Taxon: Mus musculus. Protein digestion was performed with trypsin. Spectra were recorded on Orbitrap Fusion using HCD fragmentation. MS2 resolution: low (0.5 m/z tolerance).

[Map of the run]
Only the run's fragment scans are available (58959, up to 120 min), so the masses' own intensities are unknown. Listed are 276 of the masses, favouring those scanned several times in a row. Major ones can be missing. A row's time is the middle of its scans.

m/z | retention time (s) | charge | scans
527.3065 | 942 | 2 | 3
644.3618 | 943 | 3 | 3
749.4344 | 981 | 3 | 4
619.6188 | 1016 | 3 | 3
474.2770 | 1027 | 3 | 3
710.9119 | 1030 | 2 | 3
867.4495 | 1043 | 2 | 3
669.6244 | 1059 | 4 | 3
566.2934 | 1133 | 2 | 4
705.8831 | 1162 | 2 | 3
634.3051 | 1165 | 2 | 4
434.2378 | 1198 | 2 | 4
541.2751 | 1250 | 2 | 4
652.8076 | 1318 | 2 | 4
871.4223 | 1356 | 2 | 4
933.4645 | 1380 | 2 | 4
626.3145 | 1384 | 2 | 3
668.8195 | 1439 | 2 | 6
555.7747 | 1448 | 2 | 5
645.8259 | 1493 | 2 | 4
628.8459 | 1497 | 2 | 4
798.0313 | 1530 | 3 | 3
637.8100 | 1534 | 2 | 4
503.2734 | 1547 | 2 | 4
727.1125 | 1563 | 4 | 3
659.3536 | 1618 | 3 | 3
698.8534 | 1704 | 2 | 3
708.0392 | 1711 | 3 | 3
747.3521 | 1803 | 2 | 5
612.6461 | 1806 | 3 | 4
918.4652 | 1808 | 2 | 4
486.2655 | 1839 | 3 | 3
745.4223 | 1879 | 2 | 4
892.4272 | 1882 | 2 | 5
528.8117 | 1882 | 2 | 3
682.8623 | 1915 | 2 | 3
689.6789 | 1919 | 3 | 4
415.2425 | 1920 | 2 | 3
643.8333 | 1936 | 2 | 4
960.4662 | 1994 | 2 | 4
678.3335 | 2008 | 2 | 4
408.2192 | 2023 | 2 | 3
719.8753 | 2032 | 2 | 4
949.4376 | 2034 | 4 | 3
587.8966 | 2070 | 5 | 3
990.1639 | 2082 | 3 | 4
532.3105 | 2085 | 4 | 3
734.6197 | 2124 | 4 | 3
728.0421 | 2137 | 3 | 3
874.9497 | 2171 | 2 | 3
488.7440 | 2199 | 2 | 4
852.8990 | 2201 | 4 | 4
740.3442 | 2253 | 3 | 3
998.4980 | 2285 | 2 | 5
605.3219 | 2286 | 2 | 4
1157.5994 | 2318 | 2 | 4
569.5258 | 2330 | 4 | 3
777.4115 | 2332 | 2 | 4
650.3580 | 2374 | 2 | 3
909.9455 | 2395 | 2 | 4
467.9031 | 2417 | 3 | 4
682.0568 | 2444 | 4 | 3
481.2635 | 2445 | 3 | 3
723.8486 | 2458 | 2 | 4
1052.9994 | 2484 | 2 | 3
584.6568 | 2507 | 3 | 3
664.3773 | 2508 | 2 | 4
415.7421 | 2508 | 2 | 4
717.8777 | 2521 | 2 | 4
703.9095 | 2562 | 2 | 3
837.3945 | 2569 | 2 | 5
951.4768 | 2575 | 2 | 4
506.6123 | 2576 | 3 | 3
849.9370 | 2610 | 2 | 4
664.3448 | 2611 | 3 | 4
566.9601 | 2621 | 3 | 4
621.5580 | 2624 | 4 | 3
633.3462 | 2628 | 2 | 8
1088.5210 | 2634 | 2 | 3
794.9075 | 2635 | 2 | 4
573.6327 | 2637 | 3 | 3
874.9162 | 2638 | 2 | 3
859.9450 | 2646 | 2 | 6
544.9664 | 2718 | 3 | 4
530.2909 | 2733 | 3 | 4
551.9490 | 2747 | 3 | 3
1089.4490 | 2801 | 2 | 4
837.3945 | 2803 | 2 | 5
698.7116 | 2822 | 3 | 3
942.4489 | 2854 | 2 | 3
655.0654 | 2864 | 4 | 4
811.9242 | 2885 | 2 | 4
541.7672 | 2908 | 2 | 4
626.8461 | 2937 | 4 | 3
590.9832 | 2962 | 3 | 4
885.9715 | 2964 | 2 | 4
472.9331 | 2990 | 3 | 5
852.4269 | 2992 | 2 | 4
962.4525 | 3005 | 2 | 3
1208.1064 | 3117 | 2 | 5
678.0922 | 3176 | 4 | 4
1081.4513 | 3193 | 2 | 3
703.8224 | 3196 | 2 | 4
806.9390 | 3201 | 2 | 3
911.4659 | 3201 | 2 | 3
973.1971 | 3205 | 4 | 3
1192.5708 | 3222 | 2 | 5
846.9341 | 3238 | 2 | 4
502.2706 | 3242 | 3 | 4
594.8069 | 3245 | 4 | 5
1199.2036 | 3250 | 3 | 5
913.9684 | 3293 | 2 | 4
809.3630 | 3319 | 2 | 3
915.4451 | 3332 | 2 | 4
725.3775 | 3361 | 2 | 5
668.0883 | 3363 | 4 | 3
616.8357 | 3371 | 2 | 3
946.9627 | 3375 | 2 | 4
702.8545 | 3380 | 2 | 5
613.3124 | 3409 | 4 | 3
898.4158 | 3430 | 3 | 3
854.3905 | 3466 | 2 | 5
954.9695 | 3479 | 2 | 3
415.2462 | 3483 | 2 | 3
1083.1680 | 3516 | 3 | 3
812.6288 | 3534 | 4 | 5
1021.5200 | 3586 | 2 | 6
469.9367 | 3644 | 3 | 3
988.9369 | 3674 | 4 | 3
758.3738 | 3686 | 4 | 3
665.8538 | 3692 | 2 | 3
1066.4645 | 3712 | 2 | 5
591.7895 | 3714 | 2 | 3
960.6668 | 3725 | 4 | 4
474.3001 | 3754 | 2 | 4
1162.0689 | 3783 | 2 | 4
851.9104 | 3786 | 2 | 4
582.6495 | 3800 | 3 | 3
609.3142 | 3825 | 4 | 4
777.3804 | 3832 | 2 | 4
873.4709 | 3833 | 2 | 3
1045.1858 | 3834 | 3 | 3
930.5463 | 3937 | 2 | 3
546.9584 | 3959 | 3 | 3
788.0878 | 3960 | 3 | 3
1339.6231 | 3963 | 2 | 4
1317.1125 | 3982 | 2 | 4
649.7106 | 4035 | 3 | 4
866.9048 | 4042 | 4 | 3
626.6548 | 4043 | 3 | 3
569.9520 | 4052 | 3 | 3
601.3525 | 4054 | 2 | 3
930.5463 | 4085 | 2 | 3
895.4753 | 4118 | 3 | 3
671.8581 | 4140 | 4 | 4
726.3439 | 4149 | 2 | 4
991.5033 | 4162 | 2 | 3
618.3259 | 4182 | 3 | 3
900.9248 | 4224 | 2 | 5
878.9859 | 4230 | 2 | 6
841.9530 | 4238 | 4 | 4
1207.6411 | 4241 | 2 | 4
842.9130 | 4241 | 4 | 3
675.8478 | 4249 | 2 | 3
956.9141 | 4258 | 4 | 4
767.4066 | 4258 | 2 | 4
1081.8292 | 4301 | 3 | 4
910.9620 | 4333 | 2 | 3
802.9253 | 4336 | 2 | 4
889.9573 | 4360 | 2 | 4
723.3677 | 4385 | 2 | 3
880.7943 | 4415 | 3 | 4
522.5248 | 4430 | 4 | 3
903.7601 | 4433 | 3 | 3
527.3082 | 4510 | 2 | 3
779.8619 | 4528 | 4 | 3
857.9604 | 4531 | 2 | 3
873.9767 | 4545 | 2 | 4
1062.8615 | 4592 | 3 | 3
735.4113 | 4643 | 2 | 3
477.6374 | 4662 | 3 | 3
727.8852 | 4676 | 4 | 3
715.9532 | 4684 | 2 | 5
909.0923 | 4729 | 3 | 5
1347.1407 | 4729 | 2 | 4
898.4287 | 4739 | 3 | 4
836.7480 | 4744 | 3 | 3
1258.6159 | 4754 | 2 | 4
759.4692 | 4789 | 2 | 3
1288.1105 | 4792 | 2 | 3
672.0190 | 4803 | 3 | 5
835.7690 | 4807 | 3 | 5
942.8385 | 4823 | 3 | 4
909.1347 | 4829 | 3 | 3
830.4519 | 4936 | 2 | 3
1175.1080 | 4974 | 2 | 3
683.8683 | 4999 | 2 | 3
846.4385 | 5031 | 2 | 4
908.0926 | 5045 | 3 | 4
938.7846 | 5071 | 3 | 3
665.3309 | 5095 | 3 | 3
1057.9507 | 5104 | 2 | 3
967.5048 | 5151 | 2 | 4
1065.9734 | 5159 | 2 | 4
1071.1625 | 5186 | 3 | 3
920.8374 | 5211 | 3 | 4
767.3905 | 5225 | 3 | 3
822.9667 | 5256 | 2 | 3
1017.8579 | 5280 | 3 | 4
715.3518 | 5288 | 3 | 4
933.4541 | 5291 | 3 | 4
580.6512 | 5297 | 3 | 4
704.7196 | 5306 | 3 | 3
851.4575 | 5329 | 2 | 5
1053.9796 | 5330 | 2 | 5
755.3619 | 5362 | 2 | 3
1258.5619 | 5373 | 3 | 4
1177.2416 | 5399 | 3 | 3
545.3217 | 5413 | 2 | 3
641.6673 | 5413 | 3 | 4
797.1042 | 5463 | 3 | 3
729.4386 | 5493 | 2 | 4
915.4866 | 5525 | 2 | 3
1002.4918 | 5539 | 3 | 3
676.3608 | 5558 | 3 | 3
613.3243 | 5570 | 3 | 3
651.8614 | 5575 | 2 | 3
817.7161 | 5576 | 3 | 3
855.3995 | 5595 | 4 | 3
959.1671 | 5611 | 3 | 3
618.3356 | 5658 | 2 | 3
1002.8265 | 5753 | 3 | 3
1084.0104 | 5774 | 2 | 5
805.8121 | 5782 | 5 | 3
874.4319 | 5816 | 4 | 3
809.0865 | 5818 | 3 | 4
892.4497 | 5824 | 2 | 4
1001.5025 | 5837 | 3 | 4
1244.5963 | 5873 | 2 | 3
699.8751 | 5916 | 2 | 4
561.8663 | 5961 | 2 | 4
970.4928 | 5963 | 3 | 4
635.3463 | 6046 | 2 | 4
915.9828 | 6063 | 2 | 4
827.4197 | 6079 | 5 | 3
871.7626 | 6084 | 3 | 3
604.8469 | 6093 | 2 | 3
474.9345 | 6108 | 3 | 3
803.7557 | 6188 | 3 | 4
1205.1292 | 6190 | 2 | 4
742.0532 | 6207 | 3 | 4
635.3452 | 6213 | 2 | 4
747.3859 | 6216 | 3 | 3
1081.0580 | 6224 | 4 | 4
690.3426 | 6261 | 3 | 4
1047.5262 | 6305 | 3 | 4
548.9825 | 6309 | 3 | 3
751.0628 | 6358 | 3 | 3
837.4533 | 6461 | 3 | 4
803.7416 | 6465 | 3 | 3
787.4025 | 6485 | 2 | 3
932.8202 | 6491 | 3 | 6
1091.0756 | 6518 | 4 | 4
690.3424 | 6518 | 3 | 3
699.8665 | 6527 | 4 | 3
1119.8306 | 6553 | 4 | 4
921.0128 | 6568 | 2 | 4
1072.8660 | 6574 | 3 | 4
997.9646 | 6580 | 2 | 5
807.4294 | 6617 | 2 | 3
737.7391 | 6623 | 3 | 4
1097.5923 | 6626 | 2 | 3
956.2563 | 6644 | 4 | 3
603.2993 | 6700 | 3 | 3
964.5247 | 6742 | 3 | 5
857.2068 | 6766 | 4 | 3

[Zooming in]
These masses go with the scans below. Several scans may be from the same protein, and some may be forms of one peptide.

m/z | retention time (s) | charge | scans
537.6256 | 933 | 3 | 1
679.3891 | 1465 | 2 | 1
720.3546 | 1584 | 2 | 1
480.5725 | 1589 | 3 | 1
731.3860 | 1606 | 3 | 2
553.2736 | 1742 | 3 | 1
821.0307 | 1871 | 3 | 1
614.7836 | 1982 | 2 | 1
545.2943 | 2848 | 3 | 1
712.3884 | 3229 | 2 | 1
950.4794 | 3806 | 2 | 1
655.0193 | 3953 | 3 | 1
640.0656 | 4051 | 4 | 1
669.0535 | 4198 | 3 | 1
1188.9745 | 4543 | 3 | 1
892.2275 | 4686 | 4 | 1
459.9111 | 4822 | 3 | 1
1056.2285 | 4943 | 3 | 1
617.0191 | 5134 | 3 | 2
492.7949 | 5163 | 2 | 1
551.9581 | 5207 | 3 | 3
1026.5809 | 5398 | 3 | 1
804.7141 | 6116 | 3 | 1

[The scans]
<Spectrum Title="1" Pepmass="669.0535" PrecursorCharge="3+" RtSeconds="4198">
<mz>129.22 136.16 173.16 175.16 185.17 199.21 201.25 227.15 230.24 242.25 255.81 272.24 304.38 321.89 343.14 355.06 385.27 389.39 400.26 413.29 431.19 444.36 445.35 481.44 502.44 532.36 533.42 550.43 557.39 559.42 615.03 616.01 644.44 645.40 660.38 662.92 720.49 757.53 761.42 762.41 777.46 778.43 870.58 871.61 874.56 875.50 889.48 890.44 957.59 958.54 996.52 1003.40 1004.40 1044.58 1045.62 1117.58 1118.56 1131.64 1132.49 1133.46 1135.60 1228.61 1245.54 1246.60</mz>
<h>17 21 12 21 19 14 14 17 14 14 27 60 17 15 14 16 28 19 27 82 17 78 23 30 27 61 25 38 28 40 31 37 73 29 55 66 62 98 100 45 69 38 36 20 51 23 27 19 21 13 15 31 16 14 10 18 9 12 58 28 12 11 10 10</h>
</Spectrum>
Annotated peaks: y_4 (444.36) | y_5 (557.39) | y_6 (644.44) | y_7 (757.53) | y_8 (870.58) | y_9 (957.59) | y_10 (1044.58) | y_11 (1131.64) | y_12 (1228.61) | y_12^2+ (615.03) | b_3 (413.29) | b_4^2+ (255.81) | b_5^2+ (304.38) | b_6 (720.49) | b_7 (777.46) | b_7^2+ (389.39) | b_8 (874.56) | b_9^2+ (481.44) | b_11 (1135.60) | y_2-H2O (242.25) | b_11-H2O (1117.58) | b_11-H2O^2+ (559.42) | b_12-H2O^2+ (616.01) | a_3 (385.27) | a_1 or y_1-H2O (129.22) | y_4 isotope (445.35) | y_6 isotope (645.40) | b_7 isotope (778.43) | y_8 isotope (871.61) | b_8 isotope (875.50) | y_9 isotope (958.54) | y_10 isotope (1045.62) | b_11-H2O isotope (1118.56)
What it could be:
* RQQPPLGPSSSLLSLPSLK (0.99)
Protein: TBC1 domain family member 10B (Tbc1d10b, Q8BHL3)

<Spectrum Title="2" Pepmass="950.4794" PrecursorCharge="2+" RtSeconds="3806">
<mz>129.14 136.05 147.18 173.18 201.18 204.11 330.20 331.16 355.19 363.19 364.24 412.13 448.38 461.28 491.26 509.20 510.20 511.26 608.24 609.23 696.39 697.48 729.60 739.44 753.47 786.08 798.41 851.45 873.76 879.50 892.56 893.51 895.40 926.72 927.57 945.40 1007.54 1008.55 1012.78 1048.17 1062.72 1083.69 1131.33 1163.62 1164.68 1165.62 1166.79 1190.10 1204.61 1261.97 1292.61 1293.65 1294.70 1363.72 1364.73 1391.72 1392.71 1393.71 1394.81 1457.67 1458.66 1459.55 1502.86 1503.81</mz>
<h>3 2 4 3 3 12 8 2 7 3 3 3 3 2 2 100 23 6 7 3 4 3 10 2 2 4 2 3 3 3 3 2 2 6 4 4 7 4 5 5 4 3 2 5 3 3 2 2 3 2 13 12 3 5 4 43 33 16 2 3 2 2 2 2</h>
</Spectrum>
Annotated peaks: y_1 (147.18) | y_4 (509.20) | y_8 (892.56) | b_4 (355.19) | b_8 (879.50) | b_13 (1391.72) | y_1-H2O (129.14) | y_4-H2O (491.26) | a_8 (851.45) | a_12 (1292.61) | a_13 (1363.72) | y_4 isotope (510.20) | b_13 isotope (1392.71)
What it could be:
* ALGITEM[Oxidation]FEPSKANFTK (0.85)
Protein: Glia-derived nexin (Serpine2, Q07235)

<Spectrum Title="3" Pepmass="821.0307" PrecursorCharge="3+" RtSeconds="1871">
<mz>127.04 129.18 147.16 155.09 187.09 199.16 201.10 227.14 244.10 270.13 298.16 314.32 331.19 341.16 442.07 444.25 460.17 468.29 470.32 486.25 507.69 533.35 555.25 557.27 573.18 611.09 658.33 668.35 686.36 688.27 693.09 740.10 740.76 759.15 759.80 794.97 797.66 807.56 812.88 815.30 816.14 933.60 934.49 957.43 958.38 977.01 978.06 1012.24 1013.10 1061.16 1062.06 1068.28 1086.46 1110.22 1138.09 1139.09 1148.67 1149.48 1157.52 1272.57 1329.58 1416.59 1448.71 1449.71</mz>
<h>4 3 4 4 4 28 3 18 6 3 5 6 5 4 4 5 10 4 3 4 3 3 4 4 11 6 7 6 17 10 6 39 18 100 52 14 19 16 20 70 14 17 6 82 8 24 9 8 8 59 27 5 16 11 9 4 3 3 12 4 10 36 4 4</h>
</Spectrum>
Annotated peaks: y_12^2+ (693.09) | y_15^2+ (807.56) | y_17^2+ (933.60) | y_18^2+ (977.01) | y_20^2+ (1061.16) | y_21^3+ (740.10) | y_22^2+ (1138.09) | y_22^3+ (759.15) | y_23^3+ (797.66) | b_2 (187.09) | b_3 (244.10) | b_4 (341.16) | b_21^3+ (688.27) | b_23^2+ (1148.67) | p-H2O^3+ (815.30)
What it could be:
* ADGPPASHDGGDRSAAEARQDAYF (0.90)
Protein: TBC1 domain family member 10B (Tbc1d10b, Q8BHL3)

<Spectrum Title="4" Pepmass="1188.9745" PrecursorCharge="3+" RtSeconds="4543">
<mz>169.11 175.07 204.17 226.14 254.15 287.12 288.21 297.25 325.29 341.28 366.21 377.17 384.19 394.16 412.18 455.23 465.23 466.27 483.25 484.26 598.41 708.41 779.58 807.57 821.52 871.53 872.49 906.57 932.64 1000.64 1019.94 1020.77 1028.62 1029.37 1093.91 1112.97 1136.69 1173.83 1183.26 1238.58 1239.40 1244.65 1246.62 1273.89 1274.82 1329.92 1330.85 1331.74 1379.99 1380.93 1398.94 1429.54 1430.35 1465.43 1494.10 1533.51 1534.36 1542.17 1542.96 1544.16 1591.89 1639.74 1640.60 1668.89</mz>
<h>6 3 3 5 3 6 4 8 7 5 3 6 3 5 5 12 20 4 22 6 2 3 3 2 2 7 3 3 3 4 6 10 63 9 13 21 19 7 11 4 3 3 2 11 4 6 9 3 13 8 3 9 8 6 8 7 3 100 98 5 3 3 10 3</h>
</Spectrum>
Annotated peaks: y_1 (175.07) | y_9 (1000.64) | y_17^2+ (871.53) | y_23^2+ (1173.83) | y_25^2+ (1273.89) | y_27^2+ (1379.99) | y_28^2+ (1429.54) | y_31^2+ (1542.17) | y_31^3+ (1028.62) | y_33^3+ (1093.91) | y_34^3+ (1112.97) | b_4 (287.12) | b_5 (384.19) | b_6 (483.25) | b_9 (708.41) | b_10 (807.57) | b_11 (906.57) | b_5-H2O (366.21) | b_6-H2O (465.23) | a_6 (455.23) | p-H2O^3+ (1183.26) | b_6-H2O isotope (466.27) | b_6 isotope (484.26)
What it could be:
* ASAGPVPGAVVIAEGLHPSLPSPTGNSTPLGTSKEIR (0.90)
Protein: TBC1 domain family member 10B (Tbc1d10b, Q8BHL3)

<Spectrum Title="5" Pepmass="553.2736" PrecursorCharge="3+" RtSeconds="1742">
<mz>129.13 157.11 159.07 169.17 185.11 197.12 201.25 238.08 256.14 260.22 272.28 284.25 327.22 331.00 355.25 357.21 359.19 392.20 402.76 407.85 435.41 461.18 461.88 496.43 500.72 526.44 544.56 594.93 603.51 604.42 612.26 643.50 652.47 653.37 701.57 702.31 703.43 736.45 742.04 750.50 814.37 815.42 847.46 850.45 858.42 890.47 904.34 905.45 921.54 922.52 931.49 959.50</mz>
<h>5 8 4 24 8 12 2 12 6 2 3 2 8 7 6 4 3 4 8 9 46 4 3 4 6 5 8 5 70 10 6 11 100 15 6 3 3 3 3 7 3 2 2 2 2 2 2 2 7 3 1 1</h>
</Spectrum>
Annotated peaks: y_7 (814.37) | y_7^2+ (407.85) | y_12^2+ (652.47) | y_12^3+ (435.41) | y_14^2+ (750.50) | b_2 (159.07) | b_3 (256.14) | b_4 (355.25) | y_1-H2O (157.11) | y_10-H3PO4^2+ (526.44) | y_12-H2O^2+ (643.50) | y_14-H3PO4^2+ (701.57) | b_3-H2O (238.08) | y_12-H3PO4^3+ or y_11^3+ (402.76) | y_12-H3PO4^2+ or y_11^2+ (603.51) | y_7 isotope (815.42)
What it could be:
* ASPVPGPGT[Phospho]PTRTPSR (0.80)
* ASPVPGPGTPTRT[Phospho]PSR (0.05)
Protein: TBC1 domain family member 10B (Tbc1d10b, Q8BHL3)

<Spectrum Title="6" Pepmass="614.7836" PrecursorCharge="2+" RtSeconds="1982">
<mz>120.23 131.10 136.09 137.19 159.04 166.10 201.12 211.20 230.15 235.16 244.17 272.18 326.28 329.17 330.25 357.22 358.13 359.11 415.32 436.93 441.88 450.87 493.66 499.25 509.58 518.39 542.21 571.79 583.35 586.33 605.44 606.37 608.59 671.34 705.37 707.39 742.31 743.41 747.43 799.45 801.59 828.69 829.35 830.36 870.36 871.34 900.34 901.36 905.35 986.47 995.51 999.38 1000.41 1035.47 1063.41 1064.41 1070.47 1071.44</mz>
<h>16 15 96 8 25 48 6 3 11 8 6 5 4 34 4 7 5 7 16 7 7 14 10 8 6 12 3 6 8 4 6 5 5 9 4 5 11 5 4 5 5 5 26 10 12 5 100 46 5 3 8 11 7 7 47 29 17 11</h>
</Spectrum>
Annotated peaks: y_1 (166.10) | y_2 (329.17) | y_6 (799.45) | y_7 (870.36) | y_8 (999.38) | y_9 (1070.47) | b_2 (159.04) | b_3 (230.15) | b_4 (359.11) | b_6 (586.33) | b_8 (829.35) | b_8^2+ (415.32) | b_9 (900.34) | b_9^2+ (450.87) | b_10 (1063.41) | a_2 (131.10) | a_10 (1035.47) | imm F (120.23) | imm Y (136.09) | b_8 isotope (830.36) | y_7 isotope (871.34) | b_9 isotope (901.36) | y_8 isotope (1000.41) | b_10 isotope (1064.41) | y_9 isotope (1071.44)
What it could be:
* SAAEARQDAYF (0.99)
Protein: TBC1 domain family member 10B (Tbc1d10b, Q8BHL3)

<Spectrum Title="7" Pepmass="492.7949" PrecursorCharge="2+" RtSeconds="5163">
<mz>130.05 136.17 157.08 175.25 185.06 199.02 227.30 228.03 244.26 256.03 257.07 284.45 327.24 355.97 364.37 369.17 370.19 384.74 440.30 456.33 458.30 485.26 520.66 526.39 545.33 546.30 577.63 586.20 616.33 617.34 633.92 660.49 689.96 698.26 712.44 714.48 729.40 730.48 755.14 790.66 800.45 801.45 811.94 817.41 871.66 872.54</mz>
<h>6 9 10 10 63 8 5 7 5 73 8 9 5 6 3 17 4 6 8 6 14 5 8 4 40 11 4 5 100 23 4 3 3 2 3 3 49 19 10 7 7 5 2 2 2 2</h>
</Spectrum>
Annotated peaks: y_1 (175.25) | y_4 (458.30) | y_5 (545.33) | y_6 (616.33) | y_7 (729.40) | y_8 (800.45) | b_2 (185.06) | b_3 (256.03) | b_4 (369.17) | y_7-NH3 (712.44) | a_3 (228.03) | a_2 or y_1-H2O (157.08) | b_5 or y_4-H2O (440.30) | b_4 isotope (370.19) | y_5 isotope (546.30) | y_6 isotope (617.34) | y_7 isotope (730.48)
What it could be:
* [Acetyl]-AAAIASGLIR (0.99)
Protein: Fibroblast growth factor 14 (Fgf14, P70379)

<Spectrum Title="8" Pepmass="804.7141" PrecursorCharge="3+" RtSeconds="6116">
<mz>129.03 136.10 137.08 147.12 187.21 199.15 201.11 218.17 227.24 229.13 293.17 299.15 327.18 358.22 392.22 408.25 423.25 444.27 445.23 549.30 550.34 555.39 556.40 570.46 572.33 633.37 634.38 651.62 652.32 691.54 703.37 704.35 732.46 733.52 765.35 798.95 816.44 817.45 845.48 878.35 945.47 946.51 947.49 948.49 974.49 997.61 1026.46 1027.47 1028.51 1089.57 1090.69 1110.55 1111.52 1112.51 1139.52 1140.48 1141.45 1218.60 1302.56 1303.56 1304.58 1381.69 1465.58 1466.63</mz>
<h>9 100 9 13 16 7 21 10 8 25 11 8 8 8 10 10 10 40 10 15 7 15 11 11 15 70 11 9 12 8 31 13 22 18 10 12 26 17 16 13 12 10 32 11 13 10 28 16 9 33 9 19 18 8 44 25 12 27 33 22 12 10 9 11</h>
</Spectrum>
Annotated peaks: y_1 (147.12) | y_2 (218.17) | y_4 (444.27) | y_5 (572.33) | y_6 (703.37) | y_7 (816.44) | y_8 (947.49) | y_9 (1110.55) | b_11 (1026.46) | b_12 (1139.52) | b_12^2+ (570.46) | b_13 (1302.56) | b_14 (1465.58) | y_2-NH3 (201.11) | imm Y (136.10) | y_4 isotope (445.23) | y_6 isotope (704.35) | y_7 isotope (817.45) | y_8 isotope (948.49) | b_11 isotope (1027.47) | b_12 isotope (1140.48) | b_13 isotope (1303.56)
What it could be:
* [Gln->pyro-Glu]-QYVGAAHGMAGIYYMLMQPEAK (0.90)
Protein: LanC-like protein 2 (Lancl2, Q9JJK2)

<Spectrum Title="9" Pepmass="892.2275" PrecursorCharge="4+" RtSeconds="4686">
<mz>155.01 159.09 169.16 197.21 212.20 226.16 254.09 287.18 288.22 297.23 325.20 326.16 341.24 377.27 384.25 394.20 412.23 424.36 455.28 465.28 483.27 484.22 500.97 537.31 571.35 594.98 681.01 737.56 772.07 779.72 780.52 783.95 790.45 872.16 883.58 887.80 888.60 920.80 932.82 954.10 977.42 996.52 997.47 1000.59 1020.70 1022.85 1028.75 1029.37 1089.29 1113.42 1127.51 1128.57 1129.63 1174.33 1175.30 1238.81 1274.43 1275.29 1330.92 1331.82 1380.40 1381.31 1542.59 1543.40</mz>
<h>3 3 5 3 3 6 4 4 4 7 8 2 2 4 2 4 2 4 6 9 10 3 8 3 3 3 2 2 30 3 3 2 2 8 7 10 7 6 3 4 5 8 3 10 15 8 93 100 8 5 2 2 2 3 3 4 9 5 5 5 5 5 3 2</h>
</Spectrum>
Against scan 4, this peptide measures about 0.98 Da heavier. Recurring here: scan 4's b_4, b_5, b_6, y_9, y_23^2+, y_31^2+ and y_31^3+.
Annotated peaks: y_7 (790.45) | y_9 (1000.59) | y_9^2+ (500.97) | y_11^2+ (594.98) | y_17^2+ (872.16) | y_20^2+ (1020.70) | y_21^2+ (1089.29) | y_23^2+ (1174.33) | y_24^2+ (1238.81) | y_25^2+ (1274.43) | y_26^2+ (1330.92) | y_30^3+ (996.52) | y_31^2+ (1542.59) | y_31^3+ (1028.75) | b_2 (159.09) | b_4 (287.18) | b_5 (384.25) | b_6 (483.27) | b_6-H2O (465.28) | b_6 isotope (484.22)
What it could be:
* ASAGPVPGAVVIAEGLHPSLPSPTGN[Deamidated]STPLGTSKEIR (0.90)
Protein: TBC1 domain family member 10B (Tbc1d10b, Q8BHL3)

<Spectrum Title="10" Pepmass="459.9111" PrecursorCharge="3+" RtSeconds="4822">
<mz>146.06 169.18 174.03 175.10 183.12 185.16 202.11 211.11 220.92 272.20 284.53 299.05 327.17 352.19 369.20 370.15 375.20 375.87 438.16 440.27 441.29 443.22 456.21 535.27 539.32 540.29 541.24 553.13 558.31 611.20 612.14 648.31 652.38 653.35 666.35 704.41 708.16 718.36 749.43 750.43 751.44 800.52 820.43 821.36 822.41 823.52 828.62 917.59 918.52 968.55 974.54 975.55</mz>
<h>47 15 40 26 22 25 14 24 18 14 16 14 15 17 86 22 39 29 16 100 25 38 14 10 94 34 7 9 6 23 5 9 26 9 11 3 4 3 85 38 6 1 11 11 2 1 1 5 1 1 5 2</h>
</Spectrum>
Annotated peaks: y_1 (175.10) | y_2 (272.20) | y_3 (369.20) | y_3^2+ (185.16) | y_4 (440.27) | y_5 (539.32) | y_6 (652.38) | y_6^2+ (327.17) | y_7 (749.43) | y_7^2+ (375.20) | y_8 (820.43) | y_9 (917.59) | y_10 (974.54) | b_1 (174.03) | b_5 (558.31) | y_3-NH3 (352.19) | b_4-H2O (443.22) | b_6-H2O (611.20) | b_8-H2O (821.36) | a_1 (146.06) | y_3 isotope (370.15) | y_4 isotope (441.29) | y_5 isotope (540.29) | b_6-H2O isotope (612.14) | y_6 isotope (653.35) | y_7 isotope (750.43) | b_8-H2O isotope (822.41) | y_9 isotope (918.52) | y_10 isotope (975.55)
What it could be:
* [Acetyl]-METGPAPLVAPPR (0.99)
Protein: TBC1 domain family member 10B (Tbc1d10b, Q8BHL3)

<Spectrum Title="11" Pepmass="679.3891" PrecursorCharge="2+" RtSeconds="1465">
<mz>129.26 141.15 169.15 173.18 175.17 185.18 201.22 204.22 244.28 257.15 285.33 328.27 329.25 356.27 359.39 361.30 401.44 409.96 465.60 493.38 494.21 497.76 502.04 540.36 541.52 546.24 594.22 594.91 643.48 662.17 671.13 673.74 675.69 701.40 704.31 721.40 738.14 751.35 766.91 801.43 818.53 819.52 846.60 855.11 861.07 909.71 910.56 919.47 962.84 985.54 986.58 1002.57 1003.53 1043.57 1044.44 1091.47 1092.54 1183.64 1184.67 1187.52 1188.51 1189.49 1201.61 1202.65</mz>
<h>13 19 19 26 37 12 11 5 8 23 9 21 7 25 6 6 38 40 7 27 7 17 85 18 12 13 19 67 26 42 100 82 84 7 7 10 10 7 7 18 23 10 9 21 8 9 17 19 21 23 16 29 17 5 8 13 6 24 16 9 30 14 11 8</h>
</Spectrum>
Annotated peaks: y_1 (175.17) | y_6 (721.40) | y_7 (818.53) | y_7^2+ (409.96) | y_9 (1002.57) | y_9^2+ (502.04) | b_4 (285.33) | b_5 (356.27) | b_7 (540.36) | b_13 (1183.64) | y_6-NH3 (704.31) | y_9-NH3 (985.54) | b_11-H2O (910.56) | a_4 (257.15) | a_5 (328.27) | y_7 isotope (819.52) | y_9-NH3 isotope (986.58) | y_9 isotope (1003.53) | b_13 isotope (1184.67)
What it could be:
* AVGGAPSPPPPVRR (0.99)
Protein: TBC1 domain family member 10B (Tbc1d10b, Q8BHL3)

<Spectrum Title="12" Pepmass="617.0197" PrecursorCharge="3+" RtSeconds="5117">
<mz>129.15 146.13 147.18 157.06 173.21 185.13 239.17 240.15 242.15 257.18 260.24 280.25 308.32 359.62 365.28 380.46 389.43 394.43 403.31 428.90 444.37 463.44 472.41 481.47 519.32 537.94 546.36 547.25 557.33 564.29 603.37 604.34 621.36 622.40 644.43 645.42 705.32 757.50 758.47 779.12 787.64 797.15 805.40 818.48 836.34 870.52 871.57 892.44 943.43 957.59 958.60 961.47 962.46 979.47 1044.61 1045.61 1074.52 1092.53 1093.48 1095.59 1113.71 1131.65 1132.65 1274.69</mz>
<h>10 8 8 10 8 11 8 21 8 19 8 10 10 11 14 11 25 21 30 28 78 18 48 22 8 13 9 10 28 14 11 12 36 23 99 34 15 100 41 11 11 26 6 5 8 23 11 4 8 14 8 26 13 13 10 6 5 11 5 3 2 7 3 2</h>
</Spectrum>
Relative to scan 1, the neutral mass is about 156.10 Da lighter. Shared peaks include scan 1's y_4, y_5, y_6, y_7, y_8, y_9, y_10 and y_11. Moved by the same mass: that scan's b_3 to 257.18 (b_2 here), b_6 to 564.29 (b_5 here), b_7 to 621.36 (b_6 here), b_11 to 979.47 (b_10 here).
Annotated peaks: y_1 (147.18) | y_2 (260.24) | y_4 (444.37) | y_5 (557.33) | y_6 (644.43) | y_7 (757.50) | y_8 (870.52) | y_9 (957.59) | y_10 (1044.61) | y_11 (1131.65) | y_16^2+ (797.15) | b_2 (257.18) | b_5 (564.29) | b_6 (621.36) | b_8 (805.40) | b_9 (892.44) | b_10 (979.47) | b_11 (1092.53) | y_2-H2O (242.15) | y_11-H2O (1113.71) | b_2-H2O (239.17) | b_2-NH3 (240.15) | b_5-H2O (546.36) | b_6-NH3 (604.34) | b_10-H2O (961.47) | b_10-H2O^2+ (481.47) | b_11-H2O (1074.52) | b_11-H2O^2+ (537.94) | b_13-H2O (1274.69) | y_1-H2O or b_2^2+ (129.15) | b_5-NH3 or b_11^2+ (547.25) | b_6-H2O or b_12^2+ (603.37) | y_6 isotope (645.42) | y_7 isotope (758.47) | y_8 isotope (871.57) | y_9 isotope (958.60) | b_10-H2O isotope (962.46) | y_10 isotope (1045.61) | b_11 isotope (1093.48) | y_11 isotope (1132.65)
What it could be:
* QQPPLGPSSSLLSLPSLK (0.99)
Protein: TBC1 domain family member 10B (Tbc1d10b, Q8BHL3)

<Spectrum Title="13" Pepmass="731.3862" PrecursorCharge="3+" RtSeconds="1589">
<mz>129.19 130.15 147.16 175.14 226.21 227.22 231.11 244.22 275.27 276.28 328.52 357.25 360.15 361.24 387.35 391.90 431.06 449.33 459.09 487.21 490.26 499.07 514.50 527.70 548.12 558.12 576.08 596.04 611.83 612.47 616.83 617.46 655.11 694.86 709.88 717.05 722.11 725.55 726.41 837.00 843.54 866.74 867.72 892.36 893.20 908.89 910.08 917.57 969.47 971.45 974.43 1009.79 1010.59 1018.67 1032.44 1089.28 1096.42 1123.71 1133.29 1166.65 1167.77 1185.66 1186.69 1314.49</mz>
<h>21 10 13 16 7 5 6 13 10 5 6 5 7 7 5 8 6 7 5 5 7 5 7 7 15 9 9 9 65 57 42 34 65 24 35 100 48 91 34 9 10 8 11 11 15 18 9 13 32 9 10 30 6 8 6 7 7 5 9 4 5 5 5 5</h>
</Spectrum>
Annotated peaks: y_1 (175.14) | y_6 (717.05) | y_10^3+ (357.25) | y_12^2+ (612.47) | y_17^2+ (867.72) | y_18^3+ (611.83) | y_19^3+ (655.11) | b_2 (231.11) | b_3 (360.15) | b_4 (459.09) | b_7^2+ (387.35) | b_9 (969.47) | b_11 (1123.71) | b_20^2+ (1009.79) | y_2-H2O (244.22) | p-H2O^3+ (725.55)
What it could be:
* TEEVRASPVPGPGTPTRTPSR (0.99)
Protein: TBC1 domain family member 10B (Tbc1d10b, Q8BHL3)

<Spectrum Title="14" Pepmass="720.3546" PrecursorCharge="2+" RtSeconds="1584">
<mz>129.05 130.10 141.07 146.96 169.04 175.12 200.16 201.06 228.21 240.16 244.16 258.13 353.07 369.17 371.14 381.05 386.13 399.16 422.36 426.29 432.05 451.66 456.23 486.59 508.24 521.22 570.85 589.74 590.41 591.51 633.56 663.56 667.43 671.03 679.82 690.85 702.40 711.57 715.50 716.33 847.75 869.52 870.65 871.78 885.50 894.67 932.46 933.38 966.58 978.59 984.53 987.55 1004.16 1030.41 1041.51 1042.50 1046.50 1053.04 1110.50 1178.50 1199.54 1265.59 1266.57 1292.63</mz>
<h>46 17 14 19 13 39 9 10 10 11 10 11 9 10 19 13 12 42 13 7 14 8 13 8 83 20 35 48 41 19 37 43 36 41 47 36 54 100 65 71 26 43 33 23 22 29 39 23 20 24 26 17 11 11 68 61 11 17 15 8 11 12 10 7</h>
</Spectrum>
Annotated peaks: y_4 (508.24) | y_7 (869.52) | y_8 (984.53) | y_9 (1041.51) | y_9^2+ (521.22) | y_10 (1178.50) | y_10^2+ (589.74) | b_4 (399.16) | b_5 (456.23) | b_9 (932.46) | y_7-H2O^2+ (426.29) | y_8-H2O (966.58) | b_3-H2O (244.16) | a_2 (146.96) | a_4 (371.14) | y_1 or b_2 (175.12) | y_11^2+ or b_12^2+ (633.56) | y_11 or b_12 (1265.59) | p-H2O^2+ (711.57) | b_9 isotope (933.38)
What it could be:
* SSSHGDTFLPHVR (0.99)
Protein: FERM domain-containing protein 5 (Frmd5, Q6P5H6)

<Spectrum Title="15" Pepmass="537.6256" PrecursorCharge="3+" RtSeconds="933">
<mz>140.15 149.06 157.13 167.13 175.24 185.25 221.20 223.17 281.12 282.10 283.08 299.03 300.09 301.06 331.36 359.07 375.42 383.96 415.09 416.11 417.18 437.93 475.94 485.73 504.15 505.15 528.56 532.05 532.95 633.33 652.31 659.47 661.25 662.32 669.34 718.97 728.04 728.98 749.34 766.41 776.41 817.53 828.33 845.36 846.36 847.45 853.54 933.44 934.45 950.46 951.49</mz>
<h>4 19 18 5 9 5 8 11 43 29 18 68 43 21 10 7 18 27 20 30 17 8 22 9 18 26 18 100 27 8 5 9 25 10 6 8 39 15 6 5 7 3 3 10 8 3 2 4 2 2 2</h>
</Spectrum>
Annotated peaks: y_1 (175.24) | y_6 (669.34) | y_7 (766.41) | y_7^2+ (383.96) | y_8 (853.54) | y_9 (950.46) | y_9^2+ (475.94) | y_14^2+ (659.47) | y_15^2+ (728.04) | y_15^3+ (485.73) | b_7 (661.25) | b_7^2+ (331.36) | b_9 (845.36) | y_1-H2O (157.13) | y_6-NH3 (652.31) | y_7-NH3 (749.34) | y_9-NH3 (933.44) | b_9-NH3 (828.33) | a_7 (633.33) | b_15^2+ or y_15-H2O^2+ (718.97) | p-H2O^3+ (532.05) | b_7 isotope (662.32) | y_9-NH3 isotope (934.45)
What it could be:
* RHGAPAAPSPPPRGSR (0.90)
Protein: TBC1 domain family member 10B (Tbc1d10b, Q8BHL3)

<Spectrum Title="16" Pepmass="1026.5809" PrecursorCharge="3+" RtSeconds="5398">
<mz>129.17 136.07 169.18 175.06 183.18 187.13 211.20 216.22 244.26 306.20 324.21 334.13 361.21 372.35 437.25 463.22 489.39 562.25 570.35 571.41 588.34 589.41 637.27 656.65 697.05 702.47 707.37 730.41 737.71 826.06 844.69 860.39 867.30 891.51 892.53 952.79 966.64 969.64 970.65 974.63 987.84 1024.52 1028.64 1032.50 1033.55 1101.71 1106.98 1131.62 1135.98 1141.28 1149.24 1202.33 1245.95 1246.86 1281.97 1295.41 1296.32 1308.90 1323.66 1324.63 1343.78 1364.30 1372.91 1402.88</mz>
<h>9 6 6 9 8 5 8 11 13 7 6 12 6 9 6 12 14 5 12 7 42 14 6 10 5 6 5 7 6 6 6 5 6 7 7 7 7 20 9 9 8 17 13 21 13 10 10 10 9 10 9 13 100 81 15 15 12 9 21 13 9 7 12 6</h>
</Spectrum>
Annotated peaks: y_2 (244.26) | y_3 (372.35) | y_12 (1343.78) | y_23^2+ (1245.95) | y_26^2+ (1402.88) | b_2 (175.06) | b_4 (361.21) | b_5 (489.39) | b_6 (588.34) | b_10 (1024.52) | b_20^2+ (1032.50) | y_1-H2O (129.17) | b_6-H2O (570.35) | b_14-H2O^2+ (702.47) | b_19-H2O^2+ (966.64) | y_24^2+ or b_25-H2O^2+ (1295.41) | b_6 isotope (589.41)
What it could be:
* SSVSKVPLLLPNVSALESQIEMGNIVKPK (0.90)
Protein: Reticulon-4 (Rtn4, Q99P72)

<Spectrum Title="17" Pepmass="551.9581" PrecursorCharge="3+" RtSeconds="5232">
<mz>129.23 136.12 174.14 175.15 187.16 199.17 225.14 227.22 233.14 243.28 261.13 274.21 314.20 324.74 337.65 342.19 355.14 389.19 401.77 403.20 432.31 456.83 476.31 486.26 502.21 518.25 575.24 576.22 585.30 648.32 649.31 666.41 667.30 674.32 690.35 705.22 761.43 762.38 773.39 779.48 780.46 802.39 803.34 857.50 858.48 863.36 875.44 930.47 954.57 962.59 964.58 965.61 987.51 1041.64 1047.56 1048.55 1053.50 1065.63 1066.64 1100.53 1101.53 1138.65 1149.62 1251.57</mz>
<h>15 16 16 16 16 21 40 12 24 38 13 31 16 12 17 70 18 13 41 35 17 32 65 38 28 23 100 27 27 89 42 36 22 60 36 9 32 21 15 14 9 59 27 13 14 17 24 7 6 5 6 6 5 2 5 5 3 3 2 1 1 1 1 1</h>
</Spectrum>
Annotated peaks: y_1 (175.15) | y_4 (476.31) | y_6 (690.35) | y_10 (1048.55) | b_9 (964.58) | b_10 (1065.63) | b_7-NH3 (773.39) | b_10-H2O (1047.56) | y_3 or y_7^2+ (389.19) | b_10 isotope (1066.64)
What it could be:
* M[Oxidation]KSSRPSSSTISLTR (0.90)
Protein: Isoform 2 of Peroxisome proliferator-activated receptor gamma coactivator 1-beta (Ppargc1b, Q8VHJ7-2)

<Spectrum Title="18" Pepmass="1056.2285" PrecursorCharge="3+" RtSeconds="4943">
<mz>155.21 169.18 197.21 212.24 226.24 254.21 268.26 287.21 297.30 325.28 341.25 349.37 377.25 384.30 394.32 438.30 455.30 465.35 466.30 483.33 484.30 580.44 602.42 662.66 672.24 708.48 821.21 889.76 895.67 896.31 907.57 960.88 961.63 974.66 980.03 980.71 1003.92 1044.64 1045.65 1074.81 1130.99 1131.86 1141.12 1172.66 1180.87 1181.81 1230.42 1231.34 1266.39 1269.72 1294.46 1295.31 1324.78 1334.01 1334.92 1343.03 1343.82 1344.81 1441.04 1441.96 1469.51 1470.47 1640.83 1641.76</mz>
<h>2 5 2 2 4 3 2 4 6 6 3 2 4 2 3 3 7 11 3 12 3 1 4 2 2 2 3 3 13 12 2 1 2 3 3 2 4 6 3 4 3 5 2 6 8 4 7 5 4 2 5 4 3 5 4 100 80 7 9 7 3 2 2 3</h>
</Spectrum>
Compared with scan 4, this peptide measures about 398.24 Da lighter. Shared peaks include that scan's b_4, b_5, b_6 and b_9. Moved by the same mass, divided by the ion's charge: that scan's y_9 to 602.42 (y_6 here), y_23^2+ to 974.66 (y_20^2+ here), y_25^2+ to 1074.81 (y_22^2+ here), y_28^2+ to 1230.42 (y_25^2+ here), y_31^2+ to 1343.03 (y_28^2+ here).
Annotated peaks: y_6 (602.42) | y_10 (961.63) | y_17 (1640.83) | y_17^2+ (821.21) | y_20^2+ (974.66) | y_22^2+ (1074.81) | y_25^2+ (1230.42) | y_27^2+ (1294.46) | y_28^2+ (1343.03) | y_28^3+ (895.67) | y_30^2+ (1441.04) | y_31^2+ (1469.51) | b_4 (287.21) | b_5 (384.30) | b_6 (483.33) | b_7 (580.44) | b_9 (708.48) | b_3-H2O (212.24) | b_6-H2O (465.35) | a_6 (455.30) | b_6-H2O isotope (466.30) | b_6 isotope (484.30) | y_17 isotope (1641.76)
What it could be:
* ASAGPVPGAVVIAEGLHPSLPSPTGNSTPLGTSK (0.99)
Protein: TBC1 domain family member 10B (Tbc1d10b, Q8BHL3)

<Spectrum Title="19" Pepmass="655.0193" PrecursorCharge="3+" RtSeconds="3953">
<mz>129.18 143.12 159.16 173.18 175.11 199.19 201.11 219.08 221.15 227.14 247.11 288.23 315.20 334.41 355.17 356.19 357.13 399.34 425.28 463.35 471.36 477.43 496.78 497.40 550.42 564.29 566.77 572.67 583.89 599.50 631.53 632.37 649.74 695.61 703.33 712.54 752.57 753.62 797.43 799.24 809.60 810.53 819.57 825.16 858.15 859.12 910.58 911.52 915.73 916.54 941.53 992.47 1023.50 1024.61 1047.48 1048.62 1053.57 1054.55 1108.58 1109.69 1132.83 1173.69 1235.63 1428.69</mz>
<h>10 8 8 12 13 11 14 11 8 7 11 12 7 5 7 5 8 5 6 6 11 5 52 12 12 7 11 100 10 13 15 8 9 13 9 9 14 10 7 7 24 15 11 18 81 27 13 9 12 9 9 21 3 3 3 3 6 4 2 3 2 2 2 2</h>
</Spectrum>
Annotated peaks: y_1 (175.11) | y_3 (425.28) | y_6 (797.43) | y_6^2+ (399.34) | y_7 (910.58) | y_13^2+ (825.16) | y_13^3+ (550.42) | y_16^3+ (631.53) | b_2 (143.12) | b_4 (315.20) | b_10 (1053.57) | b_11^2+ (583.89) | y_8-NH3 (992.47) | y_8-NH3^2+ or y_8-H2O^2+ (496.78) | b_13-H2O^2+ or y_11-H2O^2+ (703.33) | y_11^2+ or b_13^2+ (712.54) | imm W (159.16) | y_7 isotope (911.52) | b_10 isotope (1054.55)
What it could be:
* AAGDPKWLDVIEKDLHR (0.99)
Protein: TBC1 domain family member 10B (Tbc1d10b, Q8BHL3)

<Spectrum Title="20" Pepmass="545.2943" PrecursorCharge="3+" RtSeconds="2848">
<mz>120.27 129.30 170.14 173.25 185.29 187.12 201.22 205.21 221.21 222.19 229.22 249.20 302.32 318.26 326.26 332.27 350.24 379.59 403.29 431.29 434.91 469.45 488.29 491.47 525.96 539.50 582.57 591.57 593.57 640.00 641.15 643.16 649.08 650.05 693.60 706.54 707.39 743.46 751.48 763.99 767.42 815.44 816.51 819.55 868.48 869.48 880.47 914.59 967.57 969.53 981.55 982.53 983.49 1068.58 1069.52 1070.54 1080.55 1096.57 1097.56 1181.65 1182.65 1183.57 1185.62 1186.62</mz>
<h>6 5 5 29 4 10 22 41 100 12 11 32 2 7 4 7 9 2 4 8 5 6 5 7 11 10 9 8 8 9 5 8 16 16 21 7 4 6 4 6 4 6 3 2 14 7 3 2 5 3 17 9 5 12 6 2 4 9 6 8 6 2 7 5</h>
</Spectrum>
Annotated peaks: nothing assigned
What it could be: not identified

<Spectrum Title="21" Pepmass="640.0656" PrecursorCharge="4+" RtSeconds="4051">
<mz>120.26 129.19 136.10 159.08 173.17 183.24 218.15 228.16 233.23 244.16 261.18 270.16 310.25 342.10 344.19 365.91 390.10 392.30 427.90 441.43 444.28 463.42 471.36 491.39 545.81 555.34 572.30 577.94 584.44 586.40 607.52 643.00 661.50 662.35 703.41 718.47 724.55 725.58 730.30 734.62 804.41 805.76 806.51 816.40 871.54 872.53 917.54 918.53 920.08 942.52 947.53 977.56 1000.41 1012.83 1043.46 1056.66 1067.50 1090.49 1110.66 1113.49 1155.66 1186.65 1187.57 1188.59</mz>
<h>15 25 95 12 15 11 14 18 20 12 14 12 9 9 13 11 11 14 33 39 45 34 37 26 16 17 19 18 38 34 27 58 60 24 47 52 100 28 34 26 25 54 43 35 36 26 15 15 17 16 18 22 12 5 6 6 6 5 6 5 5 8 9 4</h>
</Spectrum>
Against scan 8, the neutral mass is about 145.11 Da heavier. The peaks in common include that scan's y_2, y_4, y_5, y_6, y_7, y_8 and y_9. Moved by the same mass, divided by the ion's charge: that scan's b_12^2+ to 643.00 (b_13^2+ here).
Annotated peaks: y_2 (218.15) | y_4 (444.28) | y_5 (572.30) | y_6 (703.41) | y_7 (816.40) | y_8 (947.53) | y_9 (1110.66) | y_18^3+ (661.50) | b_7 (718.47) | b_10 (1043.46) | b_12^2+ (586.40) | b_13^2+ (643.00) | b_14^2+ (724.55) | b_15^2+ (805.76) | b_16^2+ (871.54) | y_5-NH3 (555.34) | a_3 (392.30) | a_4 (491.39) | y_1-H2O or b_2^2+ (129.19) | imm Y (136.10)
What it could be:
* KQYVGAAHGMAGIYYMLMQPEAK (0.99)
Protein: LanC-like protein 2 (Lancl2, Q9JJK2)

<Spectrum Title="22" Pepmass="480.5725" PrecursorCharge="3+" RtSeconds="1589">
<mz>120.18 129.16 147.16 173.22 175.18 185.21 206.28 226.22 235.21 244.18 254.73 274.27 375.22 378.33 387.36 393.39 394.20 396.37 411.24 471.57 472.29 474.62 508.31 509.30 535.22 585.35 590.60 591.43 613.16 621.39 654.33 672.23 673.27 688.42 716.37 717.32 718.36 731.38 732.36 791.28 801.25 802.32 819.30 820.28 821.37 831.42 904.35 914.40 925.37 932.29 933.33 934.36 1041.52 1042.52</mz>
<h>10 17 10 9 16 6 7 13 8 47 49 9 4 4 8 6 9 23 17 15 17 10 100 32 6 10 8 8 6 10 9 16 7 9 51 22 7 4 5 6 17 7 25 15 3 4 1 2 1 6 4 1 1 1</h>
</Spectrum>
Same neutral mass as scan 14, in a different charge state and at about the same time. The peaks in common include that scan's b_9, y_4 and y_9.
Annotated peaks: y_1 (175.18) | y_2 (274.27) | y_3 (411.24) | y_3^2+ (206.28) | y_4 (508.31) | y_4^2+ (254.73) | y_5 (621.39) | y_9 (1041.52) | b_7 (672.23) | b_8 (819.30) | b_9 (932.29) | y_3-NH3 (394.20) | b_3-H2O (244.18) | b_7-H2O (654.33) | b_9-H2O (914.40) | a_2 (147.16) | p-H2O^3+ (474.62) | imm F (120.18) | y_4 isotope (509.30) | b_7 isotope (673.27) | b_8 isotope (820.28) | b_9 isotope (933.33)
What it could be:
* SSSHGDTFLPHVR (0.99)
Protein: FERM domain-containing protein 5 (Frmd5, Q6P5H6)

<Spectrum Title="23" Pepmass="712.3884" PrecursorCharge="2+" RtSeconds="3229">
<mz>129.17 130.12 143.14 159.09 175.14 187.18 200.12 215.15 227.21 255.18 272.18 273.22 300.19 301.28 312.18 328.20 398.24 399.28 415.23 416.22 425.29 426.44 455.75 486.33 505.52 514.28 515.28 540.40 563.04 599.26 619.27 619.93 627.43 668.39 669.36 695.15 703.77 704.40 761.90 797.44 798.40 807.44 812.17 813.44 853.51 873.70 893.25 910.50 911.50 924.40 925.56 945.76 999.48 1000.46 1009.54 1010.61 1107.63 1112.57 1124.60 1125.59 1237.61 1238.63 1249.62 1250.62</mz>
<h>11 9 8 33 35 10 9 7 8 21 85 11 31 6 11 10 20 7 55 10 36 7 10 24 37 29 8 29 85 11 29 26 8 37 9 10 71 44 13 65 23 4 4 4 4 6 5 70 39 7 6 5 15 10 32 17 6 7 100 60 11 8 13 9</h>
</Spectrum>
Compared with scan 19, the neutral mass is about 539.27 Da lighter. The peaks in common include that scan's y_1, y_3, y_6 and y_7. Shifted by that mass: that scan's b_10 to 514.28 (b_4 here).
Annotated peaks: y_1 (175.14) | y_2 (312.18) | y_3 (425.29) | y_4 (540.40) | y_5 (668.39) | y_6 (797.44) | y_7 (910.50) | y_7^2+ (455.75) | y_8 (1009.54) | y_8^2+ (505.52) | y_9 (1124.60) | y_9^2+ (563.04) | y_10 (1237.61) | y_10^2+ (619.27) | b_2 (300.19) | b_3 (415.23) | b_4 (514.28) | b_5 (627.43) | b_8 (999.48) | b_9 (1112.57) | b_10 (1249.62) | y_9-NH3 (1107.63) | a_2 (272.18) | a_4 (486.33) | p-H2O^2+ (703.77) | b_3 isotope (416.22) | y_3 isotope (426.44) | b_4 isotope (515.28) | y_5 isotope (669.36) | y_6 isotope (798.40) | y_7 isotope (911.50) | b_8 isotope (1000.46) | y_8 isotope (1010.61) | y_9 isotope (1125.59) | y_10 isotope (1238.63) | b_10 isotope (1250.62)
What it could be:
* WLDVIEKDLHR (0.99)
Protein: TBC1 domain family member 10B (Tbc1d10b, Q8BHL3)

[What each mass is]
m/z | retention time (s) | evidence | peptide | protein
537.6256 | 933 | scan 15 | RHGAPAAPSPPPRGSR | Tbc1d10b
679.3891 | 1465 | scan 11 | AVGGAPSPPPPVRR | Tbc1d10b
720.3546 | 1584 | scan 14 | SSSHGDTFLPHVR | Frmd5
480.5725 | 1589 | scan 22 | SSSHGDTFLPHVR | Frmd5
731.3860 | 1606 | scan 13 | TEEVRASPVPGPGTPTRTPSR | Tbc1d10b
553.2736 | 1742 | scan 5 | ASPVPGPGT[Phospho]PTRTPSR (site uncertain) | Tbc1d10b
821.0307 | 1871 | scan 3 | ADGPPASHDGGDRSAAEARQDAYF | Tbc1d10b
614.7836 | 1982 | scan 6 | SAAEARQDAYF | Tbc1d10b
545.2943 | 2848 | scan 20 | not assigned | -
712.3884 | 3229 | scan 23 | WLDVIEKDLHR | Tbc1d10b
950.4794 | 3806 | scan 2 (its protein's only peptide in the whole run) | ALGITEM[Oxidation]FEPSKANFTK | Serpine2 (rests on one peptide)
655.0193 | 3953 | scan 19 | AAGDPKWLDVIEKDLHR | Tbc1d10b
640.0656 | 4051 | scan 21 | KQYVGAAHGMAGIYYMLMQPEAK | Lancl2
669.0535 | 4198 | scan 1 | RQQPPLGPSSSLLSLPSLK | Tbc1d10b
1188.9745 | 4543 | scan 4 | ASAGPVPGAVVIAEGLHPSLPSPTGNSTPLGTSKEIR | Tbc1d10b
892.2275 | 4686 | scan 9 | ASAGPVPGAVVIAEGLHPSLPSPTGN[Deamidated]STPLGTSKEIR | Tbc1d10b
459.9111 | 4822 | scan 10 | [Acetyl]-METGPAPLVAPPR | Tbc1d10b
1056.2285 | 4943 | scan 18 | ASAGPVPGAVVIAEGLHPSLPSPTGNSTPLGTSK | Tbc1d10b
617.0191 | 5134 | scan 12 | QQPPLGPSSSLLSLPSLK | Tbc1d10b
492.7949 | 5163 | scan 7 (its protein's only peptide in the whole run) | [Acetyl]-AAAIASGLIR | Fgf14 (rests on one peptide)
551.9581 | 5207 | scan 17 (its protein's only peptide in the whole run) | M[Oxidation]KSSRPSSSTISLTR | Ppargc1b (rests on one peptide)
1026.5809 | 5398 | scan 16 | SSVSKVPLLLPNVSALESQIEMGNIVKPK | Rtn4
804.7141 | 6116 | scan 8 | [Gln->pyro-Glu]-QYVGAAHGMAGIYYMLMQPEAK | Lancl2

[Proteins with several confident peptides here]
- Scans 1, 3, 4, 5, 6, 9, 10, 11, 12, 13, 15, 18, 19 and 23: 13 peptides of TBC1 domain family member 10B (Tbc1d10b, Q8BHL3). These scans cover residues 1-29, 123-143, 379-395, 634-652, 658-708 and 775-798 of its 798 residues.
- Scans 8 and 21: 2 peptides of LanC-like protein 2 (Lancl2, Q9JJK2). These scans cover residues 257-279 of its 450 residues.